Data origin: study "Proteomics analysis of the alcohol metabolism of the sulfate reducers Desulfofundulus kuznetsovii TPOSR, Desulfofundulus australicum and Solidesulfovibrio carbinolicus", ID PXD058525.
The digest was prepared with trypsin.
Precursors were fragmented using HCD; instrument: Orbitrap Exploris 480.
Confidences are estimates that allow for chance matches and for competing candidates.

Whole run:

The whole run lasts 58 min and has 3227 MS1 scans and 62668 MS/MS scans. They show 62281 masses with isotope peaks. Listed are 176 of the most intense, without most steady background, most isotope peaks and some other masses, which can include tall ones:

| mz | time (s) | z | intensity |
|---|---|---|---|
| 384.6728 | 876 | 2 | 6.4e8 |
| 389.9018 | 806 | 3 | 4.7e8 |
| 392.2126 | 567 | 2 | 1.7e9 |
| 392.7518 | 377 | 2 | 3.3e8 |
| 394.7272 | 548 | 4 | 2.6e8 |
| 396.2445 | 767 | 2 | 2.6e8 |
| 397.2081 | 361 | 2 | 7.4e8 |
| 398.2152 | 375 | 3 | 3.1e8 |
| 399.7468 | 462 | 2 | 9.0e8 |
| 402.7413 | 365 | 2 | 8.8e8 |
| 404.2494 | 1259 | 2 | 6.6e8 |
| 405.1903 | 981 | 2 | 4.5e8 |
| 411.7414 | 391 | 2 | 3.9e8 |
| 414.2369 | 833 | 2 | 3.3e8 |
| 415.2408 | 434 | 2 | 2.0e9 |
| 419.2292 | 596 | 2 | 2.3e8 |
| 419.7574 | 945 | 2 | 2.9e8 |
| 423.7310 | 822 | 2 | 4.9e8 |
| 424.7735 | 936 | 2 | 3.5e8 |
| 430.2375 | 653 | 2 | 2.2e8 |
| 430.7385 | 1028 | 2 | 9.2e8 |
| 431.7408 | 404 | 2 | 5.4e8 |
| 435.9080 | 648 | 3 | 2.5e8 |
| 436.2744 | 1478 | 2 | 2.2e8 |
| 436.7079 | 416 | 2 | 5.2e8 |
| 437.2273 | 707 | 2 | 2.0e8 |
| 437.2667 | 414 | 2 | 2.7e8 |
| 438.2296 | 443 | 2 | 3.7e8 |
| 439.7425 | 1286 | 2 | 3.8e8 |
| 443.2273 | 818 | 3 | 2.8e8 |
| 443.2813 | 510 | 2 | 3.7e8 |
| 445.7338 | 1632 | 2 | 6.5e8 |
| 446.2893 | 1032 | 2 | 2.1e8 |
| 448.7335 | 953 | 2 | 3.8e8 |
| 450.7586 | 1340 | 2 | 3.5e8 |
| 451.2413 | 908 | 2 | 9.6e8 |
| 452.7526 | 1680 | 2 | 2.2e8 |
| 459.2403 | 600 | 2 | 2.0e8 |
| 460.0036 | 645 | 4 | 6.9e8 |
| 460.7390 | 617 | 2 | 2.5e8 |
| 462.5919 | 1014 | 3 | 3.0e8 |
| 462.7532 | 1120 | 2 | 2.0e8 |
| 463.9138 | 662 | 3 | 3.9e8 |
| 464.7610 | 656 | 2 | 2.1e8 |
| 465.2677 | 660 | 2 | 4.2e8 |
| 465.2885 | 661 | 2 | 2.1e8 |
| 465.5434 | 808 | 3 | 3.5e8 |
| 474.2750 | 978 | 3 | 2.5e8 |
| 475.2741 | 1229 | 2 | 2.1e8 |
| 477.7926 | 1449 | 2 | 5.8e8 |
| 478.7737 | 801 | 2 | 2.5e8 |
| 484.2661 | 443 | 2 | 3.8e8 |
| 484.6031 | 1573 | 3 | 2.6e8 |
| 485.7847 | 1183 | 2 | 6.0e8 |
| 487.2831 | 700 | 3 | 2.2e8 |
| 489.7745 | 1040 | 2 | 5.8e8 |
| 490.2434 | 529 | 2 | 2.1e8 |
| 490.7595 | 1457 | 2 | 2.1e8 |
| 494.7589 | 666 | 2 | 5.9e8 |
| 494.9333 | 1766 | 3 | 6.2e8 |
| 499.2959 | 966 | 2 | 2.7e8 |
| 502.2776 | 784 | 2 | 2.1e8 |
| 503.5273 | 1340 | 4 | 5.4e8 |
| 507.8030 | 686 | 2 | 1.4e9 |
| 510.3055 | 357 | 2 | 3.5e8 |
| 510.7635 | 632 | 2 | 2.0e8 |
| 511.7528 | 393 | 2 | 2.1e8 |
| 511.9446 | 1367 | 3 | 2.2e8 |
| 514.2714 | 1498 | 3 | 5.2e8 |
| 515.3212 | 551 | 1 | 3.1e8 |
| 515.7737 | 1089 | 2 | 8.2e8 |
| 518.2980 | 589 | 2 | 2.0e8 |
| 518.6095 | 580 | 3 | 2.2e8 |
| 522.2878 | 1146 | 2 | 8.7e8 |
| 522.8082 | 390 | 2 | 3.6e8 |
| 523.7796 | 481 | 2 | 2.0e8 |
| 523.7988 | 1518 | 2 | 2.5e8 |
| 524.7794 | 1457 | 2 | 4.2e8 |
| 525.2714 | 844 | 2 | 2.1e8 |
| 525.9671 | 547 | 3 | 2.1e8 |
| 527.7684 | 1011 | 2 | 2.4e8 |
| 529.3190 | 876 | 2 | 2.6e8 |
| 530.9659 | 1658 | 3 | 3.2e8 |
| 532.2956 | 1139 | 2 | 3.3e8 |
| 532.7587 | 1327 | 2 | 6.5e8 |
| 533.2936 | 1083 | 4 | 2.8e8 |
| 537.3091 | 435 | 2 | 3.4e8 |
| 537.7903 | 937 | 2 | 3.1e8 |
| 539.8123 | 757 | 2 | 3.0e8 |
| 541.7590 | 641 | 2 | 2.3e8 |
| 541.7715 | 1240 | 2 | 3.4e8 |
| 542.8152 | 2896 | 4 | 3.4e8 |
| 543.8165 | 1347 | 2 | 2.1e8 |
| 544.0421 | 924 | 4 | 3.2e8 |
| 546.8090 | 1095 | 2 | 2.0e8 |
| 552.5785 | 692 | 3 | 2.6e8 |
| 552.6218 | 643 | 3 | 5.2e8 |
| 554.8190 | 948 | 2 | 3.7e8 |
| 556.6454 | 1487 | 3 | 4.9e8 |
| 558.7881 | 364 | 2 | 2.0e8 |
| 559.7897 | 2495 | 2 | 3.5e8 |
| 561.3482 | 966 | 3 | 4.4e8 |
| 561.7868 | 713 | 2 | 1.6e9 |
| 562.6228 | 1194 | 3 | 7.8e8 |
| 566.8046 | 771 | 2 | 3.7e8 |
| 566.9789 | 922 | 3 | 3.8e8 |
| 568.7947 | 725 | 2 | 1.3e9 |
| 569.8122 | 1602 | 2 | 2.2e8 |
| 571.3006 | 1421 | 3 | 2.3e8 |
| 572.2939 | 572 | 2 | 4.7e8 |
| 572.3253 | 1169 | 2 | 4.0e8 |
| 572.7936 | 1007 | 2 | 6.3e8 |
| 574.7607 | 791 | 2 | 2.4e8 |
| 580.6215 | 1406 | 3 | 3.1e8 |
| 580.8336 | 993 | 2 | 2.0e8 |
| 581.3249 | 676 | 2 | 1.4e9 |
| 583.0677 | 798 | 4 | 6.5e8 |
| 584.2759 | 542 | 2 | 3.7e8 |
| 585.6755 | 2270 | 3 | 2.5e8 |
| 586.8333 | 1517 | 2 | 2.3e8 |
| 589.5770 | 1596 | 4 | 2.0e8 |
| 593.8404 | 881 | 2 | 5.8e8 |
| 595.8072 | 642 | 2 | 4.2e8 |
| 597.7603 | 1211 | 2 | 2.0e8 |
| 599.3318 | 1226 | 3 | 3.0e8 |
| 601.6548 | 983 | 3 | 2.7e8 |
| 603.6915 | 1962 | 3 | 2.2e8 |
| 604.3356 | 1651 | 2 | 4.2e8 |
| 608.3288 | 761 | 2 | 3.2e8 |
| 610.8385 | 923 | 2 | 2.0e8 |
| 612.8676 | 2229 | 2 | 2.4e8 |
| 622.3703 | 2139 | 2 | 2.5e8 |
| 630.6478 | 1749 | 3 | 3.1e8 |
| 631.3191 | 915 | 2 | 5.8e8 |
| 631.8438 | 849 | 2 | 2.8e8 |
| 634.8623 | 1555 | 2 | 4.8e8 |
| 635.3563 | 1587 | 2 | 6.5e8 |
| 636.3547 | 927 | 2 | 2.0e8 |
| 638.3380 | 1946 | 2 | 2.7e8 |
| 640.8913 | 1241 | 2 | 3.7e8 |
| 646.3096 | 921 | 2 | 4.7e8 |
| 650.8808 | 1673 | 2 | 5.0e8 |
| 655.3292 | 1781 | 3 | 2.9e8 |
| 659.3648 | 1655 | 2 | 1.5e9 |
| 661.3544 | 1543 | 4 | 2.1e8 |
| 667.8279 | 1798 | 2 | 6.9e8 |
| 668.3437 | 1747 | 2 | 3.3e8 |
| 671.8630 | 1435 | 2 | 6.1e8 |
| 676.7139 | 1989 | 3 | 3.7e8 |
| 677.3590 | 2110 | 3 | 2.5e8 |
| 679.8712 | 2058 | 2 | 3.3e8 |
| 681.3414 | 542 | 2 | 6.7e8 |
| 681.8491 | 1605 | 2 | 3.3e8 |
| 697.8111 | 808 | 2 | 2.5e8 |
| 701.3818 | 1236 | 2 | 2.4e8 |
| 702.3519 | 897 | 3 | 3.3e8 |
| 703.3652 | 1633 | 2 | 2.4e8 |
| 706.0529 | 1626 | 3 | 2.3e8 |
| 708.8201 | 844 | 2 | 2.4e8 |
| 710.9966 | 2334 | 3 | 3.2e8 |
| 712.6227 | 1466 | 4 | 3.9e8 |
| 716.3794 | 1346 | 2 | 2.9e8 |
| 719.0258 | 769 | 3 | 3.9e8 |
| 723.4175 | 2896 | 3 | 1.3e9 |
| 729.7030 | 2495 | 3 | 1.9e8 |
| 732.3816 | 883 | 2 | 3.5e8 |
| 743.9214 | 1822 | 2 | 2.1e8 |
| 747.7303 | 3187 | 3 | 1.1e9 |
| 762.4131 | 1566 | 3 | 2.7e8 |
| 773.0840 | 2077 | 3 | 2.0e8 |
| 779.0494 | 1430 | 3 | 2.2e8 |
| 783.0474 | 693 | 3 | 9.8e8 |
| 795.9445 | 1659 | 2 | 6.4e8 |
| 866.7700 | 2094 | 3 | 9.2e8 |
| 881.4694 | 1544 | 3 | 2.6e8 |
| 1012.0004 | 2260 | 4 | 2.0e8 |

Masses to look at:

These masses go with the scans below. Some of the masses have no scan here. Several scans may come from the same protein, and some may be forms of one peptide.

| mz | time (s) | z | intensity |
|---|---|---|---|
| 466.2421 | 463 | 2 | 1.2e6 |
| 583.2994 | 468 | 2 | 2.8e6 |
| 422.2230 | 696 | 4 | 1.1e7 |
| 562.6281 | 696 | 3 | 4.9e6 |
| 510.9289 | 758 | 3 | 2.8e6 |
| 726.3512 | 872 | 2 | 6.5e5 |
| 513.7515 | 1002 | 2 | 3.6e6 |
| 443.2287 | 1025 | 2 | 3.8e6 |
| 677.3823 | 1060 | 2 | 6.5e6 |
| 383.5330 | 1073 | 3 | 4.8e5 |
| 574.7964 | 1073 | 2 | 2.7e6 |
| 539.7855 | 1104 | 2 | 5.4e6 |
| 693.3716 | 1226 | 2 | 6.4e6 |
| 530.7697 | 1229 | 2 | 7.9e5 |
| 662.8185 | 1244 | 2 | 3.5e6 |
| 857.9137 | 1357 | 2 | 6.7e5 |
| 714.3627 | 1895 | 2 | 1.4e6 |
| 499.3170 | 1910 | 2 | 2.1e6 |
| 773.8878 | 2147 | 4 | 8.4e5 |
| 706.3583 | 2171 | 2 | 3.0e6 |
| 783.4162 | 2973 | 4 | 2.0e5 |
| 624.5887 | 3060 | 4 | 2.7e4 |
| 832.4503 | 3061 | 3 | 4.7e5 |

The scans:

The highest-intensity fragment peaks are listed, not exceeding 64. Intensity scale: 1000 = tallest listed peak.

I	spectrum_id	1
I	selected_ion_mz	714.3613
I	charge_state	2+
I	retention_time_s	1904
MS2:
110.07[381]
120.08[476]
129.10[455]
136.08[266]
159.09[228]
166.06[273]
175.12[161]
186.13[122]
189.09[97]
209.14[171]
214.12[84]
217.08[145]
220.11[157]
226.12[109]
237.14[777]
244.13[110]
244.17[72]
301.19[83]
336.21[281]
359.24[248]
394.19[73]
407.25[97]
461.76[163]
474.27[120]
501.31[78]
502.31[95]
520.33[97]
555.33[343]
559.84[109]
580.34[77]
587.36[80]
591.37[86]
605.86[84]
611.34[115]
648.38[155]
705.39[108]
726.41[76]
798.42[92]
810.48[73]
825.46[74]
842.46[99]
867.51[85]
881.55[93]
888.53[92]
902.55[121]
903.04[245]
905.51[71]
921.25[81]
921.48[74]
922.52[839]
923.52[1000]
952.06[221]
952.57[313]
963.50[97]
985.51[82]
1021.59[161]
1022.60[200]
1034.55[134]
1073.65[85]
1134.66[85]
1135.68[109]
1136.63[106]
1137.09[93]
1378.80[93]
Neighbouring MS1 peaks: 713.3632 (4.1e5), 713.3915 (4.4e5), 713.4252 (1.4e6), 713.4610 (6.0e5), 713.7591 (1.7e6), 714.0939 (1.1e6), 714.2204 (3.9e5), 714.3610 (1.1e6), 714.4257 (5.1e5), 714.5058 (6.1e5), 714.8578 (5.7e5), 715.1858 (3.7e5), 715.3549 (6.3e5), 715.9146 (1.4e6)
Sequence: M[Oxidation]FVADLMTSQLR
Match probability: 90%
What each peak is: 175.12 (y1); 963.50 (y8); 1034.55 (y9); 394.19 (b3); 120.08 (imm. F)

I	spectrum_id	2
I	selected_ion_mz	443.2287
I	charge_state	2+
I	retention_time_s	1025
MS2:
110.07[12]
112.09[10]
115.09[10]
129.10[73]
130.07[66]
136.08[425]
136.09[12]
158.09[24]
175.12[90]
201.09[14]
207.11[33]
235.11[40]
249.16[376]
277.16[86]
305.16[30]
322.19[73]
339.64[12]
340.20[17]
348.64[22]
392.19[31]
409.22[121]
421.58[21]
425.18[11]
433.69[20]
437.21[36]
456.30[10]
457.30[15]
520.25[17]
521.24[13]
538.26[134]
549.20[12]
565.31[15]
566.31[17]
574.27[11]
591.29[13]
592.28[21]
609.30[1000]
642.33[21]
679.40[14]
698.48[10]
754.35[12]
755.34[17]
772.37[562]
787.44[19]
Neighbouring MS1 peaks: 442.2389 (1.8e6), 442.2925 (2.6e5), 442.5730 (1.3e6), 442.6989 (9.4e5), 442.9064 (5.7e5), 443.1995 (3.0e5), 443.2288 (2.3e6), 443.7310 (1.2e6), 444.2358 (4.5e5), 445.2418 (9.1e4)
Sequence: IYAESFR
Match probability: 99%
What each peak is: 175.12 (y1); 322.19 (y2); 409.22 (y3); 538.26 (y4); 609.30 (y5); 772.37 (y6); 277.16 (b2); 158.09 (y1-17); 305.16 (y2-17); 392.19 (y3-17); 520.25 (y4-18); 521.24 (y4-17); 591.29 (y5-18); 592.28 (y5-17); 754.35 (y6-18); 755.34 (y6-17); 249.16 (a2); 201.09 (int(AE)); 207.11 (int(YA-28)); 235.11 (int(YA)); 112.09 (imm. R-17); 136.08 (imm. Y)

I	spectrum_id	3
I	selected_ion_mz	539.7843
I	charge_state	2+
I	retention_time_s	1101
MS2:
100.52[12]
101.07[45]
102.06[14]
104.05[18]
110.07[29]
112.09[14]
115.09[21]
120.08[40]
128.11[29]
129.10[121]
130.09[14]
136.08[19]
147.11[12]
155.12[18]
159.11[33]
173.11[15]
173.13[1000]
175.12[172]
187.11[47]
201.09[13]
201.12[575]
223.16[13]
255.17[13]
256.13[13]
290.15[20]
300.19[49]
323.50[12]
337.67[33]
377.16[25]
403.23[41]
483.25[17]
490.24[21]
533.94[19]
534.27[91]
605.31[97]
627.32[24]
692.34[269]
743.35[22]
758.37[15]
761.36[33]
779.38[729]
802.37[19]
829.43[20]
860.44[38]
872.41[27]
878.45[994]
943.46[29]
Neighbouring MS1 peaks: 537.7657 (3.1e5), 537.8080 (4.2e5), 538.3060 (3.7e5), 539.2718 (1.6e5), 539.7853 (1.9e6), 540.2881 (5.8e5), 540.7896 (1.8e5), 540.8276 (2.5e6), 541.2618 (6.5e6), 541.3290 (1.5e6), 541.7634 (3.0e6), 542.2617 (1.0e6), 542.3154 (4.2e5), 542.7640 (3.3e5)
Sequence: TVVSSAMIDR
Match probability: 99%
What each peak is: 175.12 (y1); 290.15 (y2); 403.23 (y3); 534.27 (y4); 605.31 (y5); 692.34 (y6); 779.38 (y7); 878.45 (y8); 201.12 (b2); 300.19 (b3); 337.67 (y6-18^2); 761.36 (y7-18); 860.44 (y8-18); 173.13 (a2); 159.11 (int(VS-28)); 187.11 (int(VS)); 104.05 (imm. M); 112.09 (imm. R-17)

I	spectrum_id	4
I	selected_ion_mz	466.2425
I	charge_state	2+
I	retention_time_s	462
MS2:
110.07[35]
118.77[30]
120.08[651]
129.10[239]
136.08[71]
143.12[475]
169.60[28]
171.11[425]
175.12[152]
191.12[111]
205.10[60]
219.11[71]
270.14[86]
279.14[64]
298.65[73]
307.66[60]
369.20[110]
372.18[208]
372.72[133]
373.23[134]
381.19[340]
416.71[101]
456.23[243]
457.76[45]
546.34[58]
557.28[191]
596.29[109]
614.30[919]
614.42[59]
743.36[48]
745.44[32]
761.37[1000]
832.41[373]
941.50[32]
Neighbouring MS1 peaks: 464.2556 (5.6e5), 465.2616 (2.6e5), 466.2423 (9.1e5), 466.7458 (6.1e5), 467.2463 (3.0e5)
Sequence: VAFGTSGHR
Match probability: 99%
What each peak is: 175.12 (y1); 369.20 (y3); 456.23 (y4); 557.28 (y5); 279.14 (y5^2); 614.30 (y6); 307.66 (y6^2); 761.37 (y7); 381.19 (y7^2); 832.41 (y8); 416.71 (y8^2); 171.11 (b2); 270.14 (y5-18^2); 596.29 (y6-18); 298.65 (y6-18^2); 743.36 (y7-18); 372.18 (y7-18^2); 143.12 (a2); 191.12 (int(AF-28)); 205.10 (int(FG)); 219.11 (int(AF)); 110.07 (imm. H); 120.08 (imm. F)

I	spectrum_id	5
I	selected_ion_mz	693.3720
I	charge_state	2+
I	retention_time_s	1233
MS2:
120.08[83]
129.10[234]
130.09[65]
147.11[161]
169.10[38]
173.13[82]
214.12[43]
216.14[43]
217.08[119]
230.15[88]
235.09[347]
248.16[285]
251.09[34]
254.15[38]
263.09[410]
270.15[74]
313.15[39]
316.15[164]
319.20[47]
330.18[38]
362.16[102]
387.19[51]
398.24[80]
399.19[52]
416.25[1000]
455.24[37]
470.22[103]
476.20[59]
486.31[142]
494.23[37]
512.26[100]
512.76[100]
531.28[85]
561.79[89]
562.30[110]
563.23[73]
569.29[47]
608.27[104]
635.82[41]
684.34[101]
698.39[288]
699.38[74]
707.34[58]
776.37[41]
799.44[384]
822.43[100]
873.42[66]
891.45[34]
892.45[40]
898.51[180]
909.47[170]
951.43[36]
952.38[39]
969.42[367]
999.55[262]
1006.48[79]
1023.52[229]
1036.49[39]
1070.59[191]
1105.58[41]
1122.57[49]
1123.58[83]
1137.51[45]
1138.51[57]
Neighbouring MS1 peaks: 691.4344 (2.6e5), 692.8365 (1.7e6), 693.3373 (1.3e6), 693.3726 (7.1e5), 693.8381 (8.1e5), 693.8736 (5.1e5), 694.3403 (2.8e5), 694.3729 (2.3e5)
Sequence: TDVATVTPDTPLR
Match probability: 99%
What each peak is: 486.31 (y4); 698.39 (y6); 799.44 (y7); 898.51 (y8); 999.55 (y9); 1070.59 (y10); 217.08 (b2); 316.15 (b3); 387.19 (b4); 470.22 (b5-18)

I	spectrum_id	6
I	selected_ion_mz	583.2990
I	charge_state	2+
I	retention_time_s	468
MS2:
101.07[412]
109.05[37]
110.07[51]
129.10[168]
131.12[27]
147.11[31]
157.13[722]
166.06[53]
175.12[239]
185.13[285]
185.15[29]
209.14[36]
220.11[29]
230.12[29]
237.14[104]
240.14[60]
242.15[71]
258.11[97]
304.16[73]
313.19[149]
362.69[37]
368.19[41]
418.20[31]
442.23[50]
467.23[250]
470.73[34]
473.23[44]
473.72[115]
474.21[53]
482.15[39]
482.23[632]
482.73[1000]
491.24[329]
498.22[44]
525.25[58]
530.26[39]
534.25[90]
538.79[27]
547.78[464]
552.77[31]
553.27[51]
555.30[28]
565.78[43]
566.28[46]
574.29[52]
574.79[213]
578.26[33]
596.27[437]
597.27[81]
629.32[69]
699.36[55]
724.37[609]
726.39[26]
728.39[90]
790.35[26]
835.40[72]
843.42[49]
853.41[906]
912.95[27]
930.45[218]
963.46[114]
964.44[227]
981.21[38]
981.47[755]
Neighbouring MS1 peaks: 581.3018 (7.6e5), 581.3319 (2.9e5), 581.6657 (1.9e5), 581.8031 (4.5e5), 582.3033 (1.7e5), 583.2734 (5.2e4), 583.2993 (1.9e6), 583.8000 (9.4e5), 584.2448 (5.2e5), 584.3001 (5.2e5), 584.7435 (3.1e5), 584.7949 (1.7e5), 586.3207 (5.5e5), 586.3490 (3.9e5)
Sequence: ALQEKEYER
Match probability: 99%
What each peak is: 175.12 (y1); 304.16 (y2); 467.23 (y3); 596.27 (y4); 724.37 (y5); 362.69 (y5^2); 853.41 (y6); 981.47 (y7); 491.24 (y7^2); 547.78 (y8^2); 185.13 (b2); 313.19 (b3); 442.23 (b4); 699.36 (b6); 578.26 (y4-18); 835.40 (y6-18); 418.20 (y6-18^2); 963.46 (y7-18); 964.44 (y7-17); 482.23 (y7-18^2); 482.73 (y7-17^2); 157.13 (a2); 574.29 (precursor-18^2); 574.79 (precursor-17^2); 230.12 (int(QE-28)); 242.15 (int(LQ)); 258.11 (int(QE)); 101.07 (imm. Q)

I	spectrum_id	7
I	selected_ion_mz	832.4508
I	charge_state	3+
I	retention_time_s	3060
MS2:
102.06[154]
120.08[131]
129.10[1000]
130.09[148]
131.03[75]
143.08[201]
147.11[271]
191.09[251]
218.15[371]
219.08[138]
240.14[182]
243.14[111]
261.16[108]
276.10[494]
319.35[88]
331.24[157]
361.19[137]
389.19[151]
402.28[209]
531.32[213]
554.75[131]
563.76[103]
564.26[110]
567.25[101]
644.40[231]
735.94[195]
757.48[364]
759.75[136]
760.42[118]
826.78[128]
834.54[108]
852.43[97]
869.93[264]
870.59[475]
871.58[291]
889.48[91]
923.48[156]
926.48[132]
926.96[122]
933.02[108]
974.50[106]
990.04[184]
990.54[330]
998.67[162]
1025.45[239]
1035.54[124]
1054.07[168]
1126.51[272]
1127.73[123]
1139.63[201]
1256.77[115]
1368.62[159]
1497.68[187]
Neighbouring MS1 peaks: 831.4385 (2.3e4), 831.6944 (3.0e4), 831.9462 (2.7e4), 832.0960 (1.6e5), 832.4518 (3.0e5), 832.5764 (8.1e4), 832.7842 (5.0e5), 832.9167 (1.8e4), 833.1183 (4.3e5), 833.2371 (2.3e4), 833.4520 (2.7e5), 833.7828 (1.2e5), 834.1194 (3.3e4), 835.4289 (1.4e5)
Sequence: SMGLKDFMDTLEEKLLIEALAK
Match probability: 99%
What each peak is: 147.11 (y1); 218.15 (y2); 331.24 (y3); 402.28 (y4); 531.32 (y5); 644.40 (y6); 757.48 (y7); 870.59 (y8); 998.67 (y9); 1127.73 (y10); 1256.77 (y11); 735.94 (y13^2); 990.04 (y17^2); 1054.07 (y18^2); 219.08 (b2); 276.10 (b3); 389.19 (b4); 1025.45 (b9); 1126.51 (b10); 563.76 (b10^2); 1368.62 (b12); 1497.68 (b13); 869.93 (b15^2); 926.48 (b16^2); 129.10 (y1-18); 130.09 (y1-17); 554.75 (b10-18^2); 974.50 (b17-17^2); 191.09 (a2); 361.19 (a4); 826.78 (precursor-17^3); 243.14 (int(LE)); 102.06 (imm. E); 120.08 (imm. F); 564.26 (b10^2 isotope); 990.54 (y17^2 isotope)

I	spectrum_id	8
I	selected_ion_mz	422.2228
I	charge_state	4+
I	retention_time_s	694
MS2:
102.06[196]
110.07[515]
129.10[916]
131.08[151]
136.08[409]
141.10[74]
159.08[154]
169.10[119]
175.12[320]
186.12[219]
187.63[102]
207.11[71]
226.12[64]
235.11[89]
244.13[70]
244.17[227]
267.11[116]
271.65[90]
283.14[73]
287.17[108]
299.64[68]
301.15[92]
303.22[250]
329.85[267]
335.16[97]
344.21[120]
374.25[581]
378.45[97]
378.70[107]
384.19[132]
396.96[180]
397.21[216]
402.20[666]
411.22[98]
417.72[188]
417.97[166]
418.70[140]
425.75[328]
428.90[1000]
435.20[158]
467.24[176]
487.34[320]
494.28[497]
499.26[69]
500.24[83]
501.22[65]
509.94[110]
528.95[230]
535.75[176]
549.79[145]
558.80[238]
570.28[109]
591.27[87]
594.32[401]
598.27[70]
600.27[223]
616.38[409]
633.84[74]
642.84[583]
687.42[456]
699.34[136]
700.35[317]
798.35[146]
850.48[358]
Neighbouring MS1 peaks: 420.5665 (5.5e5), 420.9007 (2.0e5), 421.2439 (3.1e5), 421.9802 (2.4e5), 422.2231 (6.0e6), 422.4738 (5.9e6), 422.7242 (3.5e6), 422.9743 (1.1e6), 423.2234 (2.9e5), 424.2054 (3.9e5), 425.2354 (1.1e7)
Sequence: TGKDPAEHYAELAKR
Match probability: 99%
What each peak is: 175.12 (y1); 303.22 (y2); 374.25 (y3); 187.63 (y3^2); 487.34 (y4); 244.17 (y4^2); 616.38 (y5); 687.42 (y6); 344.21 (y6^2); 850.48 (y7); 425.75 (y7^2); 494.28 (y8^2); 329.85 (y8^3); 558.80 (y9^2); 594.32 (y10^2); 642.84 (y11^2); 428.90 (y11^3); 700.35 (y12^2); 467.24 (y12^3); 509.94 (y13^3); 528.95 (y14^3); 396.96 (y14^4); 159.08 (b2); 287.17 (b3); 402.20 (b4); 499.26 (b5); 699.34 (b7); 418.70 (b8^2); 500.24 (b9^2); 535.75 (b10^2); 600.27 (b11^2); 549.79 (y9-18^2); 633.84 (y11-18^2); 384.19 (b4-18); 591.27 (b11-18^2); 131.08 (a2); 417.72 (precursor-18^4); 141.10 (int(PA-28)); 169.10 (int(PA)); 186.12 (int(GK)); 207.11 (int(YA-28)); 235.11 (int(YA)); 244.13 (int(KD)); 267.11 (int(EH)); 301.15 (int(GKD)); 435.20 (int(PAEH)); 501.22 (int(AEHY)); 102.06 (imm. E); 110.07 (imm. H); 136.08 (imm. Y); 397.21 (y14^4 isotope); 417.97 (precursor-18^4 isotope)

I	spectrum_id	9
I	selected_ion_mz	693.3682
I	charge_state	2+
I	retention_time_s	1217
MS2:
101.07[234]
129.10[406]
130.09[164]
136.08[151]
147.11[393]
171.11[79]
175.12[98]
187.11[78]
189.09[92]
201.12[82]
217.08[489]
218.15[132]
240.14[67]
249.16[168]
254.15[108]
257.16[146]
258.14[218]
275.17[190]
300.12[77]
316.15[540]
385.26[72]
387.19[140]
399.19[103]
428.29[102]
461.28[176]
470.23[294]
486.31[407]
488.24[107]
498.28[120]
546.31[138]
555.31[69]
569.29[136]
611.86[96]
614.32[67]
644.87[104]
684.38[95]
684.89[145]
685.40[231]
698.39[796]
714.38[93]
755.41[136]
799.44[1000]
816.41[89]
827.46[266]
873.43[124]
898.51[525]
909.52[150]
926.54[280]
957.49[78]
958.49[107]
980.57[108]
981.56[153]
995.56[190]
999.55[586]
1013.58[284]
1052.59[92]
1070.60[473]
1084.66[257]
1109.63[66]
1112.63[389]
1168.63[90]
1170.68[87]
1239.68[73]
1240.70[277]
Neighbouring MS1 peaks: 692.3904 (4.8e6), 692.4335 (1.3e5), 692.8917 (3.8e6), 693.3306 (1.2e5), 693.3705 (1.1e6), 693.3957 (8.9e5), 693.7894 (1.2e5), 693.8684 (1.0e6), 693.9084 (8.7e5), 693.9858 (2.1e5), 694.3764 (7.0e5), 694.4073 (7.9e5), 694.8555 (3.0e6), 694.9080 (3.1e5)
The same precursor as scan 5 and at about the same time. The peaks in common include that scan's b3, b4, y4, y6, y7, y8, y9 and y10.
Sequence: TDVATVTPDTPLR
Match probability: 90%
What each peak is: 175.12 (y1); 385.26 (y3); 486.31 (y4); 698.39 (y6); 799.44 (y7); 898.51 (y8); 999.55 (y9); 1070.60 (y10); 217.08 (b2); 316.15 (b3); 387.19 (b4); 488.24 (b5); 1052.59 (y10-18); 470.23 (b5-18); 189.09 (a2); 171.11 (int(VA))
Likely interfering peptide: LSDRELIVSVQK (2+, m/z 693.91): 147.11 (y1); 201.12 (b2); 275.17 (y2); 461.28 (y4); 714.38 (b6); 926.54 (b8); 1013.58 (b9); 1112.63 (b10); 1240.70 (b11)

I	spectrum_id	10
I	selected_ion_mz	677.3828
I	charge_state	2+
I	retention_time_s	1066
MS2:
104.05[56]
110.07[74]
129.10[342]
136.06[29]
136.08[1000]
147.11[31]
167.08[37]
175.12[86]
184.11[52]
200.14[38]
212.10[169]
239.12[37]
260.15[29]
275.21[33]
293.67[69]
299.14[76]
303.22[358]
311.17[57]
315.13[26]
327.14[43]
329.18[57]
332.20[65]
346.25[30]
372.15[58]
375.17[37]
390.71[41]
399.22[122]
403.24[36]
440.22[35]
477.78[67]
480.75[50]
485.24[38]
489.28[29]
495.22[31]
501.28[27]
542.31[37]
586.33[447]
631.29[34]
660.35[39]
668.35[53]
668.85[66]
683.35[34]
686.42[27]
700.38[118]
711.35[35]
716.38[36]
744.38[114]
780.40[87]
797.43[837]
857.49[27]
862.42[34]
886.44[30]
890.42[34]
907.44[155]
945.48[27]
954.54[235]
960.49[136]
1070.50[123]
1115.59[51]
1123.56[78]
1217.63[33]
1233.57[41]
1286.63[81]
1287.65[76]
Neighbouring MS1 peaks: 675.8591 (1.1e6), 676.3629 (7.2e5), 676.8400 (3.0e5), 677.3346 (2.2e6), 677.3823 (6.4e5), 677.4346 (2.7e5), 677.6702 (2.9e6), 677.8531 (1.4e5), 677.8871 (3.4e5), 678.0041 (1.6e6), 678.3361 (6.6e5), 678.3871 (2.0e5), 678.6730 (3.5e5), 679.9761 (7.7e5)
Sequence: LTNAPGNGAAIGGLK
Match probability: 90%
What each peak is: 147.11 (y1); 686.42 (y8); 857.49 (y10); 954.54 (y11); 477.78 (y11^2); 329.18 (b3); 668.35 (b7); 129.10 (y1-18); 311.17 (b3-18)
Likely interfering peptide: MKDAQGIYYYPNPADKR (3+, m/z 677.34): 175.12 (y1); 260.15 (b2); 303.22 (y2); 375.17 (b3); 489.28 (y4); 586.33 (y5); 631.29 (b6); 700.38 (y6); 744.38 (b7); 797.43 (y7); 907.44 (b8); 960.49 (y8); 1070.50 (b9); 1123.56 (y9); 1233.57 (b10); 1286.63 (y10)

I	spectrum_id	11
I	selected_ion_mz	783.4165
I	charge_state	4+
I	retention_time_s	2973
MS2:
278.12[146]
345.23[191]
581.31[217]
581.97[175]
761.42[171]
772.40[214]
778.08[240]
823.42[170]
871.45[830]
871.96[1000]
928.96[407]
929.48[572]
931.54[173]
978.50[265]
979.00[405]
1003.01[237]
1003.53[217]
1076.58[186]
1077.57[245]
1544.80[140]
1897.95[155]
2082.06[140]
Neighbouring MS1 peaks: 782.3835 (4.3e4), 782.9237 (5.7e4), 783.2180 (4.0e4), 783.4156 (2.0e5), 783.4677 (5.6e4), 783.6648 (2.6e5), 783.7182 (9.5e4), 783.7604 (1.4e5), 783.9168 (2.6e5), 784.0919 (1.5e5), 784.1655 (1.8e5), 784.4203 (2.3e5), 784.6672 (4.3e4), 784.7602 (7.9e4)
Sequence: YGLNLSLISDVVDPTFSFMTVDKDGKIR
Match probability: 60%
What each peak is: 772.40 (y13^2); 871.45 (y15^2); 581.31 (y15^3); 928.96 (y16^2); 978.50 (y17^2); 761.42 (b7); 1076.58 (b10); 2082.06 (b19-18); 871.96 (y15^2 isotope); 979.00 (y17^2 isotope)

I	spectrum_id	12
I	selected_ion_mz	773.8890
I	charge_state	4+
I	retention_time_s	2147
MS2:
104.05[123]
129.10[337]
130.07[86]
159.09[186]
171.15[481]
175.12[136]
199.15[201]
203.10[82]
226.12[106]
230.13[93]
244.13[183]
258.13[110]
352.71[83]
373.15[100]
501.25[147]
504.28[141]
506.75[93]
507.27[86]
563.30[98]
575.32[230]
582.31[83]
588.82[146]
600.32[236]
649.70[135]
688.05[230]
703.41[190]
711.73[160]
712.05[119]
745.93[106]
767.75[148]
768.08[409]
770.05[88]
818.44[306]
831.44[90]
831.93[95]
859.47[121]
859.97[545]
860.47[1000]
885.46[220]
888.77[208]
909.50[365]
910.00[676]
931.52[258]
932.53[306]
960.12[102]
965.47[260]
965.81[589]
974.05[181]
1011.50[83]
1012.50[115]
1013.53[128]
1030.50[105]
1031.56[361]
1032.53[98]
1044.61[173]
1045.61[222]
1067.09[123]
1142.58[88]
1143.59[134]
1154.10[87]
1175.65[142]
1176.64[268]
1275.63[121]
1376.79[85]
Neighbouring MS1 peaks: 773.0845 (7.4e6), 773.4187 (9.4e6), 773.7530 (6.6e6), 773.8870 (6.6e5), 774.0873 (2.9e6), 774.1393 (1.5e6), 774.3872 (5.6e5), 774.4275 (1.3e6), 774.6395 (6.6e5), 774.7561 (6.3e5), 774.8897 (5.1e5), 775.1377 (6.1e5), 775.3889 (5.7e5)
Sequence: VVTENGWFAARPSGTEDVYKIYAESFR
Match probability: 60%
What each peak is: 175.12 (y1); 885.46 (y7); 1013.53 (y8); 507.27 (y8^2); 1154.10 (y20^2); 1275.63 (y22^2); 888.77 (y23^3); 965.47 (y25^3); 199.15 (b2); 171.15 (a2); 159.09 (imm. W); 965.81 (y25^3 isotope)
Likely interfering peptide: WADKVGGDISIMLLDKASLER (3+, m/z 773.08): 258.13 (b2); 373.15 (b3); 501.25 (b4); 504.28 (y4); 575.32 (y5); 600.32 (b5); 703.41 (y6); 818.44 (y7); 931.52 (y8); 1044.61 (y9); 1175.65 (y10)

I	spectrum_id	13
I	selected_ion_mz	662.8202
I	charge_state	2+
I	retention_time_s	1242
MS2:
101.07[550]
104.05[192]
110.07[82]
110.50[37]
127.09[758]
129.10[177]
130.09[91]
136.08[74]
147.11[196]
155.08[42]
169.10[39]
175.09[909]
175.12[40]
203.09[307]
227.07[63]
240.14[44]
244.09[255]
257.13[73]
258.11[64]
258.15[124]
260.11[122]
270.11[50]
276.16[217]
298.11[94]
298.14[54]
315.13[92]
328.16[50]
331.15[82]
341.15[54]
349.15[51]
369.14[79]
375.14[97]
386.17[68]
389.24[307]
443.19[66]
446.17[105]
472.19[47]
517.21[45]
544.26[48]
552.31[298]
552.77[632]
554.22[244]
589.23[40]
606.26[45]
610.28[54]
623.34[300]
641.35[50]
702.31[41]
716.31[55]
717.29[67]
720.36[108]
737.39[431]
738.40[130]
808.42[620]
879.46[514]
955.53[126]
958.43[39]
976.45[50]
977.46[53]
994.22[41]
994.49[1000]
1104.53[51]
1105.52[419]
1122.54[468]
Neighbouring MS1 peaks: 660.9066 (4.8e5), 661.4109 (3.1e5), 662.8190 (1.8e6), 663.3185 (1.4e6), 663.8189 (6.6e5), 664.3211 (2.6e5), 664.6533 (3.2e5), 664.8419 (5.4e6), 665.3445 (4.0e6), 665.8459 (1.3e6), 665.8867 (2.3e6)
Sequence: AMQDAANAYLEK
Match probability: 99%
What each peak is: 147.11 (y1); 276.16 (y2); 389.24 (y3); 552.31 (y4); 623.34 (y5); 737.39 (y6); 808.42 (y7); 879.46 (y8); 994.49 (y9); 1122.54 (y10); 203.09 (b2); 331.15 (b3); 446.17 (b4); 517.21 (b5); 129.10 (y1-18); 130.09 (y1-17); 258.15 (y2-18); 720.36 (y6-17); 977.46 (y9-17); 1104.53 (y10-18); 1105.52 (y10-17); 552.77 (y10-18^2); 175.09 (a2); 244.09 (int(QD)); 257.13 (int(AAN)); 258.11 (int(DAA)); 260.11 (int(MQ)); 315.13 (int(QDA)); 328.16 (int(AANA)); 349.15 (int(NAY)); 375.14 (int(MQD)); 386.17 (int(QDAA)); 101.07 (imm. Q); 104.05 (imm. M); 136.08 (imm. Y)

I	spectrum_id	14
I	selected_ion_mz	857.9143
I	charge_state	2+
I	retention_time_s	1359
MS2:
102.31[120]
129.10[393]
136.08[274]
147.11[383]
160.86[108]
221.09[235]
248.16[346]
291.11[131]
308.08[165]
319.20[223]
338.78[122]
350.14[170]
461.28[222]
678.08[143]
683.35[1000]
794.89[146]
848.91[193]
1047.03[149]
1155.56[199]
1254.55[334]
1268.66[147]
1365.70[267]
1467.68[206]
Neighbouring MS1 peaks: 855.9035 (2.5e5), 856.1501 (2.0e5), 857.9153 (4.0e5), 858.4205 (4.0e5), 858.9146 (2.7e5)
Sequence: YGEPIYERMDAAATK
Match probability: 99%
What each peak is: 147.11 (y1); 248.16 (y2); 319.20 (y3); 461.28 (y5); 1155.56 (y10); 1365.70 (y12); 683.35 (y12^2); 221.09 (b2); 350.14 (b3); 1254.55 (b10); 1467.68 (b13); 129.10 (y1-18); 848.91 (precursor-18^2); 136.08 (imm. Y)

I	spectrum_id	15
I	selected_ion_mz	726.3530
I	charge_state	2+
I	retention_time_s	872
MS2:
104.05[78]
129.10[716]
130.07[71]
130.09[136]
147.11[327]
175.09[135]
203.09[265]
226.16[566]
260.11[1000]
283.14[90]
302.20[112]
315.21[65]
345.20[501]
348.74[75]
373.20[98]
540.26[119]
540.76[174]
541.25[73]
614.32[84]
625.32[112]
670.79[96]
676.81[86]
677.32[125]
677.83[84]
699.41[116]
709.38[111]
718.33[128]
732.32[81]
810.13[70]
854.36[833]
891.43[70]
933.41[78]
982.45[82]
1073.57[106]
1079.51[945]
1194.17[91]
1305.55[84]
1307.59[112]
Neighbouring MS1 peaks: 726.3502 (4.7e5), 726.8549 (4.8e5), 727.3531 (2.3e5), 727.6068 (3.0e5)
Sequence: not identified

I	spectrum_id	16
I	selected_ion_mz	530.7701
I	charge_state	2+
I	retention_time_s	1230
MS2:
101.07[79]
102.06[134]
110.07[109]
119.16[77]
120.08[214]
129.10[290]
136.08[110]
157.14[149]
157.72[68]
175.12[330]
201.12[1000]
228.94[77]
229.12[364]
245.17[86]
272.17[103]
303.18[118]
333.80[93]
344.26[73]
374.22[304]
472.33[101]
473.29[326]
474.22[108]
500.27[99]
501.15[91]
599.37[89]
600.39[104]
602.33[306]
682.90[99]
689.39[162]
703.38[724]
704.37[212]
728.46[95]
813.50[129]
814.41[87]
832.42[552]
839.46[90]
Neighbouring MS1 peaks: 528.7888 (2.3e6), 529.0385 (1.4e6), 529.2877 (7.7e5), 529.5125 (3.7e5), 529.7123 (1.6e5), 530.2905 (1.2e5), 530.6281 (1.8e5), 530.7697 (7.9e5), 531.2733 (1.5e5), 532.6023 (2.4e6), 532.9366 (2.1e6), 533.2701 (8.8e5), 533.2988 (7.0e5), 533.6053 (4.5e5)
Sequence: DLETEVAAGR
Match probability: 99%
What each peak is: 175.12 (y1); 303.18 (y3); 374.22 (y4); 473.29 (y5); 602.33 (y6); 703.38 (y7); 832.42 (y8); 229.12 (b2); 814.41 (y8-18); 201.12 (a2); 102.06 (imm. E)

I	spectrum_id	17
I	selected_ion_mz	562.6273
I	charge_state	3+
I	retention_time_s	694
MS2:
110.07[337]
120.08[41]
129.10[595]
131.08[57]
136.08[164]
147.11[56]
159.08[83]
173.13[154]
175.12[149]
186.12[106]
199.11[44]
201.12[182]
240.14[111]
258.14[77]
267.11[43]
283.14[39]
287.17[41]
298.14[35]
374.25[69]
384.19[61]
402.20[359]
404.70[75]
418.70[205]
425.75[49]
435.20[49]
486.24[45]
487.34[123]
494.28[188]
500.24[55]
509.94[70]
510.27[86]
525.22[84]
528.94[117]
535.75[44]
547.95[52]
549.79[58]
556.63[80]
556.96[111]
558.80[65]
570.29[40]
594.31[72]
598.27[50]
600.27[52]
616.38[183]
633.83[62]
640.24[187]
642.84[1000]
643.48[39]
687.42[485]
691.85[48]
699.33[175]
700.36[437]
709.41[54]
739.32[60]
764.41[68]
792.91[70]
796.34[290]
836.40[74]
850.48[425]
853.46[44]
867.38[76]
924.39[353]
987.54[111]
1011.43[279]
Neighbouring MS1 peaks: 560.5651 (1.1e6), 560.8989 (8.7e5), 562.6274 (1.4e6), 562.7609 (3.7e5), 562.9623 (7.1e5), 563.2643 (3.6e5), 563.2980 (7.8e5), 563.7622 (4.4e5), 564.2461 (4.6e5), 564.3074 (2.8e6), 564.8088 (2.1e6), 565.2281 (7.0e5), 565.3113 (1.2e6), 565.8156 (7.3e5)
Same neutral mass as scan 8, at another charge and at about the same time. Shared peaks include scan 8's y7^2, y8^2, y9^2, y10^2, y11^2, y12^2, y13^3 and y14^3.
Sequence: TGKDPAEHYAELAKR
Match probability: 99%
What each peak is: 175.12 (y1); 374.25 (y3); 487.34 (y4); 616.38 (y5); 687.42 (y6); 850.48 (y7); 425.75 (y7^2); 987.54 (y8); 494.28 (y8^2); 558.80 (y9^2); 594.31 (y10^2); 642.84 (y11^2); 700.36 (y12^2); 764.41 (y13^2); 509.94 (y13^3); 792.91 (y14^2); 528.94 (y14^3); 159.08 (b2); 287.17 (b3); 402.20 (b4); 570.29 (b6); 699.33 (b7); 836.40 (b8); 418.70 (b8^2); 500.24 (b9^2); 535.75 (b10^2); 600.27 (b11^2); 549.79 (y9-18^2); 633.83 (y11-18^2); 691.85 (y12-17^2); 384.19 (b4-18); 131.08 (a2); 556.63 (precursor-18^3); 186.12 (int(GK)); 267.11 (int(EH)); 298.14 (int(PAE)); 435.20 (int(PAEH)); 598.27 (int(PAEHY)); 110.07 (imm. H); 136.08 (imm. Y); 510.27 (y13^3 isotope); 556.96 (precursor-18^3 isotope)

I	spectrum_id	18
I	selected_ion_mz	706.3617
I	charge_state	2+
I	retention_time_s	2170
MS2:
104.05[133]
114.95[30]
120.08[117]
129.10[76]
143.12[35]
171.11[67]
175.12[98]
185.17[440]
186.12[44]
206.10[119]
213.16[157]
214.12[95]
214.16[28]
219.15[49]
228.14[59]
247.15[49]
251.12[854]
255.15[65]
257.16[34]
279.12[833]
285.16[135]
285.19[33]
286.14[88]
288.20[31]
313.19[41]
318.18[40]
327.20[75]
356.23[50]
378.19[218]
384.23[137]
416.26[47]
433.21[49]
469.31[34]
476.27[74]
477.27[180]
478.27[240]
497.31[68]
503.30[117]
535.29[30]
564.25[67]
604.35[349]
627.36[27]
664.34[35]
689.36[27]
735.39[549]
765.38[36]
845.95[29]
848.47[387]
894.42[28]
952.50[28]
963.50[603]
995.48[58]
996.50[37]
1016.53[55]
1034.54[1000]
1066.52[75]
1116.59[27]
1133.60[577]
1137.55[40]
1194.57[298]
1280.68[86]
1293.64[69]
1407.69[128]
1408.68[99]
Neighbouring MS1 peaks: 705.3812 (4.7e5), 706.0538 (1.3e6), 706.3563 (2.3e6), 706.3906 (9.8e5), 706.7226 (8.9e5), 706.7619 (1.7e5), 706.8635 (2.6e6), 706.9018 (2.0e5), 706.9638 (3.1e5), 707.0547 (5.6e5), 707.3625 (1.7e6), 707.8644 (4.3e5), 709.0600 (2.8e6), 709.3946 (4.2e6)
Against scan 1, the neutral mass is about 16.00 Da lighter. Recurring here: scan 1's y1, y8 and y9. Shifted by that mass: scan 1's b3 to 378.19.
Sequence: MFVADLMTSQLR
Match probability: 99%
What each peak is: 175.12 (y1); 288.20 (y2); 416.26 (y3); 503.30 (y4); 604.35 (y5); 735.39 (y6); 848.47 (y7); 963.50 (y8); 1034.54 (y9); 1133.60 (y10); 1280.68 (y11); 279.12 (b2); 378.19 (b3); 564.25 (b5); 1016.53 (y9-18); 251.12 (a2); 143.12 (int(VA-28)); 171.11 (int(VA)); 219.15 (int(FV-28)); 247.15 (int(FV)); 286.14 (int(VAD)); 318.18 (int(FVA)); 433.21 (int(FVAD)); 104.05 (imm. M); 120.08 (imm. F)
Likely interfering peptide: IVGGVAVINVGAATETEMKEK (3+, m/z 706.05): 213.16 (b2); 327.20 (b4); 497.31 (b6); 535.29 (y4); 765.38 (y6); 995.48 (y8); 1137.55 (y10); 1194.57 (y11); 1293.64 (y12); 1407.69 (y13)

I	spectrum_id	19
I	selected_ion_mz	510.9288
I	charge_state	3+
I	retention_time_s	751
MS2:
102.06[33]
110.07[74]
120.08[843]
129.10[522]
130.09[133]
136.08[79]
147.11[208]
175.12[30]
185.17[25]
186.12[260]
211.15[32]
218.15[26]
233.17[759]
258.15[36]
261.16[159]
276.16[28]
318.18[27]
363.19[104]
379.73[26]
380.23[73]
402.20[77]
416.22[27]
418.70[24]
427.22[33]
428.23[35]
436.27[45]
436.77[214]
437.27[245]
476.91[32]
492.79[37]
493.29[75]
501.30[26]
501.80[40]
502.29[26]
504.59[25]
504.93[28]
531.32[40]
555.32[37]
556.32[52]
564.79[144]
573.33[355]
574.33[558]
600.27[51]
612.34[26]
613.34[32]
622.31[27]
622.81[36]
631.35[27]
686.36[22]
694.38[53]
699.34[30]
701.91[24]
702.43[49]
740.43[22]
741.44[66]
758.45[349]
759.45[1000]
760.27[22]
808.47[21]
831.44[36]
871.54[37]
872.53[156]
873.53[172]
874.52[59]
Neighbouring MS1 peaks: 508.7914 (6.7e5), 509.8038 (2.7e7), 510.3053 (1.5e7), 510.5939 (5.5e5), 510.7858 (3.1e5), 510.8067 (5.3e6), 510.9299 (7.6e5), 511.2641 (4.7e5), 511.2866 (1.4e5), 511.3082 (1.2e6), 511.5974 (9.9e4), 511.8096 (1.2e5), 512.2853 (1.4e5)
Sequence: TGKDPAEHYAELAK selected as M+1
Match probability: 90%
What each peak is: 147.11 (y1); 218.15 (y2); 531.32 (y5); 694.38 (y6); 831.44 (y7); 416.22 (y7^2); 564.79 (y10^2); 622.31 (y11^2); 686.36 (y12^2); 476.91 (y13^3); 402.20 (b4); 699.34 (b7); 418.70 (b8^2); 600.27 (b11^2); 129.10 (y1-18); 130.09 (y1-17); 504.59 (precursor-18^3); 102.06 (imm. E); 110.07 (imm. H); 136.08 (imm. Y); 504.93 (precursor-18^3 isotope); 622.81 (y11^2 isotope)

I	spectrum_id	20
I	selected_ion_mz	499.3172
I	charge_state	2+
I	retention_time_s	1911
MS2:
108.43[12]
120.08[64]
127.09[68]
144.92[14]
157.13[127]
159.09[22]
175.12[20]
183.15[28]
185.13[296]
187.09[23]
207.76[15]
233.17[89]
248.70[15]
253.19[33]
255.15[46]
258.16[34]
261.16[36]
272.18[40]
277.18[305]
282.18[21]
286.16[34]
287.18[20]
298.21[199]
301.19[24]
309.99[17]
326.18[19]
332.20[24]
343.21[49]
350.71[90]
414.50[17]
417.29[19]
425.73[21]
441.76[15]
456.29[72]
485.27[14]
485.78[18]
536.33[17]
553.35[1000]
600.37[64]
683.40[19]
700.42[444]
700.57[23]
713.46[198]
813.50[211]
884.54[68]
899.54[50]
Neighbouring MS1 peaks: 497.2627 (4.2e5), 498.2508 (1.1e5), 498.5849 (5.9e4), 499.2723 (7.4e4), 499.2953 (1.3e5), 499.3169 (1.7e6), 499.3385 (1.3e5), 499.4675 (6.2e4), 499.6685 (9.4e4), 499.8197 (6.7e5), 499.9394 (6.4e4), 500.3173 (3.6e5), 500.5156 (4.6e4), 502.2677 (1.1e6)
Sequence: LAIFPIAPR
Match probability: 99%
What each peak is: 175.12 (y1); 272.18 (y2); 343.21 (y3); 456.29 (y4); 553.35 (y5); 277.18 (y5^2); 700.42 (y6); 350.71 (y6^2); 813.50 (y7); 884.54 (y8); 185.13 (b2); 298.21 (b3); 255.15 (y2-17); 326.18 (y3-17); 536.33 (y5-17); 157.13 (a2); 233.17 (int(IF-28)); 261.16 (int(IF)); 282.18 (int(PIA)); 332.20 (int(AIF)); 120.08 (imm. F)
Likely interfering peptide: VWLVSLGPK (2+, m/z 499.81): 286.16 (b2); 301.19 (y3); 600.37 (y6); 713.46 (y7); 899.54 (y8)

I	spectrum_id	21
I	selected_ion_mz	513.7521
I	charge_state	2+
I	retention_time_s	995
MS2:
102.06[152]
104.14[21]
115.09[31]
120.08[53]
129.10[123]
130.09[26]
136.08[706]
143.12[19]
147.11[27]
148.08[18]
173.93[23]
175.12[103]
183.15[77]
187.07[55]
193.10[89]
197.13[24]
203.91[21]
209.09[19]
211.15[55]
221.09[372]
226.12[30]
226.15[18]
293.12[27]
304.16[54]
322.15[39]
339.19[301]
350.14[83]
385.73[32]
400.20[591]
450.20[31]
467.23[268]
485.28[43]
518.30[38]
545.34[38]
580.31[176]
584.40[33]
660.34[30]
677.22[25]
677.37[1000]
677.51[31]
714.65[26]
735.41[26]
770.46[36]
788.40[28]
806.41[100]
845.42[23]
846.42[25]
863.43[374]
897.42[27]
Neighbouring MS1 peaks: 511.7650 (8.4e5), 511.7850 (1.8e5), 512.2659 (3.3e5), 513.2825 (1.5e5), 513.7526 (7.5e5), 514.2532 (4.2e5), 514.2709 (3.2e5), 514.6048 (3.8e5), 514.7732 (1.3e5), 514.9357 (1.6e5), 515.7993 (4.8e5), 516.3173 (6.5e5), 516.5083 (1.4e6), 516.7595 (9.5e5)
Relative to scan 14, this peptide measures about 688.32 Da lighter. Recurring here: scan 14's b2 and b3. Shifted by that mass, divided by the ion's charge: scan 14's y10 to 467.23 (y3 here), y12 to 677.37 (y5 here), y12^2 to 339.19 (y5^2 here).
Sequence: YGEPIYER
Match probability: 99%
What each peak is: 175.12 (y1); 304.16 (y2); 467.23 (y3); 580.31 (y4); 677.37 (y5); 339.19 (y5^2); 806.41 (y6); 863.43 (y7); 221.09 (b2); 350.14 (b3); 450.20 (y3-17); 660.34 (y5-17); 788.40 (y6-18); 845.42 (y7-18); 193.10 (a2); 322.15 (a3); 183.15 (int(PI-28)); 187.07 (int(GE)); 211.15 (int(PI)); 102.06 (imm. E); 136.08 (imm. Y)

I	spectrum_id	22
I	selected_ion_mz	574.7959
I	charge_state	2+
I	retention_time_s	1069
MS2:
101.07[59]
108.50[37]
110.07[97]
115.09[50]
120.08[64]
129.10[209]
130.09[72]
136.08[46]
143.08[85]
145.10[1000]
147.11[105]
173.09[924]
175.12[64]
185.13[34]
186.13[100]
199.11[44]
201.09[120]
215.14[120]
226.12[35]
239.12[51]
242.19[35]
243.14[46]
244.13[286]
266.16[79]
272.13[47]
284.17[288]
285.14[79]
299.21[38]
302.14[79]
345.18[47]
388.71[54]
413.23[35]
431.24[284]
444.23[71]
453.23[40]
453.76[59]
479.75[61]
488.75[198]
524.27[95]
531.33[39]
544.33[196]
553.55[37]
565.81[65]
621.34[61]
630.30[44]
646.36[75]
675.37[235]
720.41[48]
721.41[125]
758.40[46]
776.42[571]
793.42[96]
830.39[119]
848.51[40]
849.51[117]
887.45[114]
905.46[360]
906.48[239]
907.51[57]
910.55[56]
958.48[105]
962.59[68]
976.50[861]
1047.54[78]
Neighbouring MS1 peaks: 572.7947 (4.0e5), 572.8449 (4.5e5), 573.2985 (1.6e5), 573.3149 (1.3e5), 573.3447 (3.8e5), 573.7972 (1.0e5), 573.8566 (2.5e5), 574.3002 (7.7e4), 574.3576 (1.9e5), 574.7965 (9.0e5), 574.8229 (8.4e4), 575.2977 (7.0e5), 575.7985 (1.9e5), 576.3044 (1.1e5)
Sequence: TAAETMIFHK
Match probability: 99%
What each peak is: 147.11 (y1); 284.17 (y2); 431.24 (y3); 544.33 (y4); 675.37 (y5); 776.42 (y6); 388.71 (y6^2); 905.46 (y7); 453.23 (y7^2); 976.50 (y8); 488.75 (y8^2); 1047.54 (y9); 524.27 (y9^2); 173.09 (b2); 244.13 (b3); 129.10 (y1-18); 130.09 (y1-17); 266.16 (y2-18); 413.23 (y3-18); 758.40 (y6-18); 887.45 (y7-18); 444.23 (y7-18^2); 958.48 (y8-18); 479.75 (y8-18^2); 226.12 (b3-18); 145.10 (a2); 115.09 (int(AA-28)); 143.08 (int(AA)); 201.09 (int(AE)); 272.13 (int(AAE)); 285.14 (int(FH)); 302.14 (int(AET)); 110.07 (imm. H); 120.08 (imm. F)

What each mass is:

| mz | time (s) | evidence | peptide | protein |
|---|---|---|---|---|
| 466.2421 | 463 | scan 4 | VAFGTSGHR | Phosphoglucomutase, alpha-D-glucose phosphate-specific (A0A4P6HP44) |
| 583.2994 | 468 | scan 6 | ALQEKEYER | Sigma-54-dependent Fis family transcriptional regulator (A0A4P6HJT7) |
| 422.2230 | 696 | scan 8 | TGKDPAEHYAELAKR | Phosphoglucomutase, alpha-D-glucose phosphate-specific (A0A4P6HP44) |
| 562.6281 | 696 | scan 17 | TGKDPAEHYAELAKR | Phosphoglucomutase, alpha-D-glucose phosphate-specific (A0A4P6HP44) |
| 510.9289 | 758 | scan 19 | TGKDPAEHYAELAK selected as M+1 | Phosphoglucomutase, alpha-D-glucose phosphate-specific (A0A4P6HP44) |
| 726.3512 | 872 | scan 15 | no label | - |
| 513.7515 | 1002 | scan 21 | YGEPIYER | Phosphoglucomutase, alpha-D-glucose phosphate-specific (A0A4P6HP44) |
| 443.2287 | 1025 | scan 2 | IYAESFR | Phosphoglucomutase, alpha-D-glucose phosphate-specific (A0A4P6HP44) |
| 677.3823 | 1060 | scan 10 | LTNAPGNGAAIGGLK | Phosphoglucomutase, alpha-D-glucose phosphate-specific (A0A4P6HP44) |
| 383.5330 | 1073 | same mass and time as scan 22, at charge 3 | TAAETMIFHK | CBS domain-containing protein (A0A4P6HH76) |
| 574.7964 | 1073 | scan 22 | TAAETMIFHK | CBS domain-containing protein (A0A4P6HH76) |
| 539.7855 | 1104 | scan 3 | TVVSSAMIDR | Phosphoglucomutase, alpha-D-glucose phosphate-specific (A0A4P6HP44) |
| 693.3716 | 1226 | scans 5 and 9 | TDVATVTPDTPLR | CBS domain-containing protein (A0A4P6HH76) |
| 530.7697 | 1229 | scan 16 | DLETEVAAGR | Sigma-54-dependent Fis family transcriptional regulator (A0A4P6HJT7) |
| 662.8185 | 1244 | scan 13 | AMQDAANAYLEK | Phosphoglucomutase, alpha-D-glucose phosphate-specific (A0A4P6HP44) |
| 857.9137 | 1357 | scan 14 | YGEPIYERMDAAATK | Phosphoglucomutase, alpha-D-glucose phosphate-specific (A0A4P6HP44) |
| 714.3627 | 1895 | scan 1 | M[Oxidation]FVADLMTSQLR | CBS domain-containing protein (A0A4P6HH76) |
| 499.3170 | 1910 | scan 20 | LAIFPIAPR | CBS domain-containing protein (A0A4P6HH76) |
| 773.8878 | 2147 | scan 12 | VVTENGWFAARPSGTEDVYKIYAESFR (uncertain) | Phosphoglucomutase, alpha-D-glucose phosphate-specific (A0A4P6HP44), if the peptide is right |
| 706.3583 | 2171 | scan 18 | MFVADLMTSQLR | CBS domain-containing protein (A0A4P6HH76) |
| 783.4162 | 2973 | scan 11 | YGLNLSLISDVVDPTFSFMTVDKDGKIR (uncertain) | Phosphoglucomutase, alpha-D-glucose phosphate-specific (A0A4P6HP44), if the peptide is right |
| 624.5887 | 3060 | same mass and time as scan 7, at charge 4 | SMGLKDFMDTLEEKLLIEALAK | Sigma-54-dependent Fis family transcriptional regulator (A0A4P6HJT7) |
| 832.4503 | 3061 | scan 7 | SMGLKDFMDTLEEKLLIEALAK | Sigma-54-dependent Fis family transcriptional regulator (A0A4P6HJT7) |

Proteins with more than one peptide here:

- Scans 1, 5, 9, 18, 20 and 22: 4 peptides of CBS domain-containing protein (C3Y92_00650, A0A4P6HH76, Solidesulfovibrio carbinolicus). These scans cover residues 1-12, 72-94 and 118-126 of its 129 residues.
- Scans 2, 3, 4, 8, 10, 13, 14, 17, 19 and 21: 9 peptides of Phosphoglucomutase, alpha-D-glucose phosphate-specific (C3Y92_11715, A0A4P6HP44, Solidesulfovibrio carbinolicus). These scans cover residues 40-48, 173-184, 350-359, 427-456, 484-498 and 519-525 of its 550 residues. Scans 11 and 12 may belong here too.
- Scans 6, 7 and 16: 3 peptides of Sigma-54-dependent Fis family transcriptional regulator (C3Y92_06275, A0A4P6HJT7, Solidesulfovibrio carbinolicus). These scans cover residues 123-131, 151-160 and 285-306 of its 337 residues.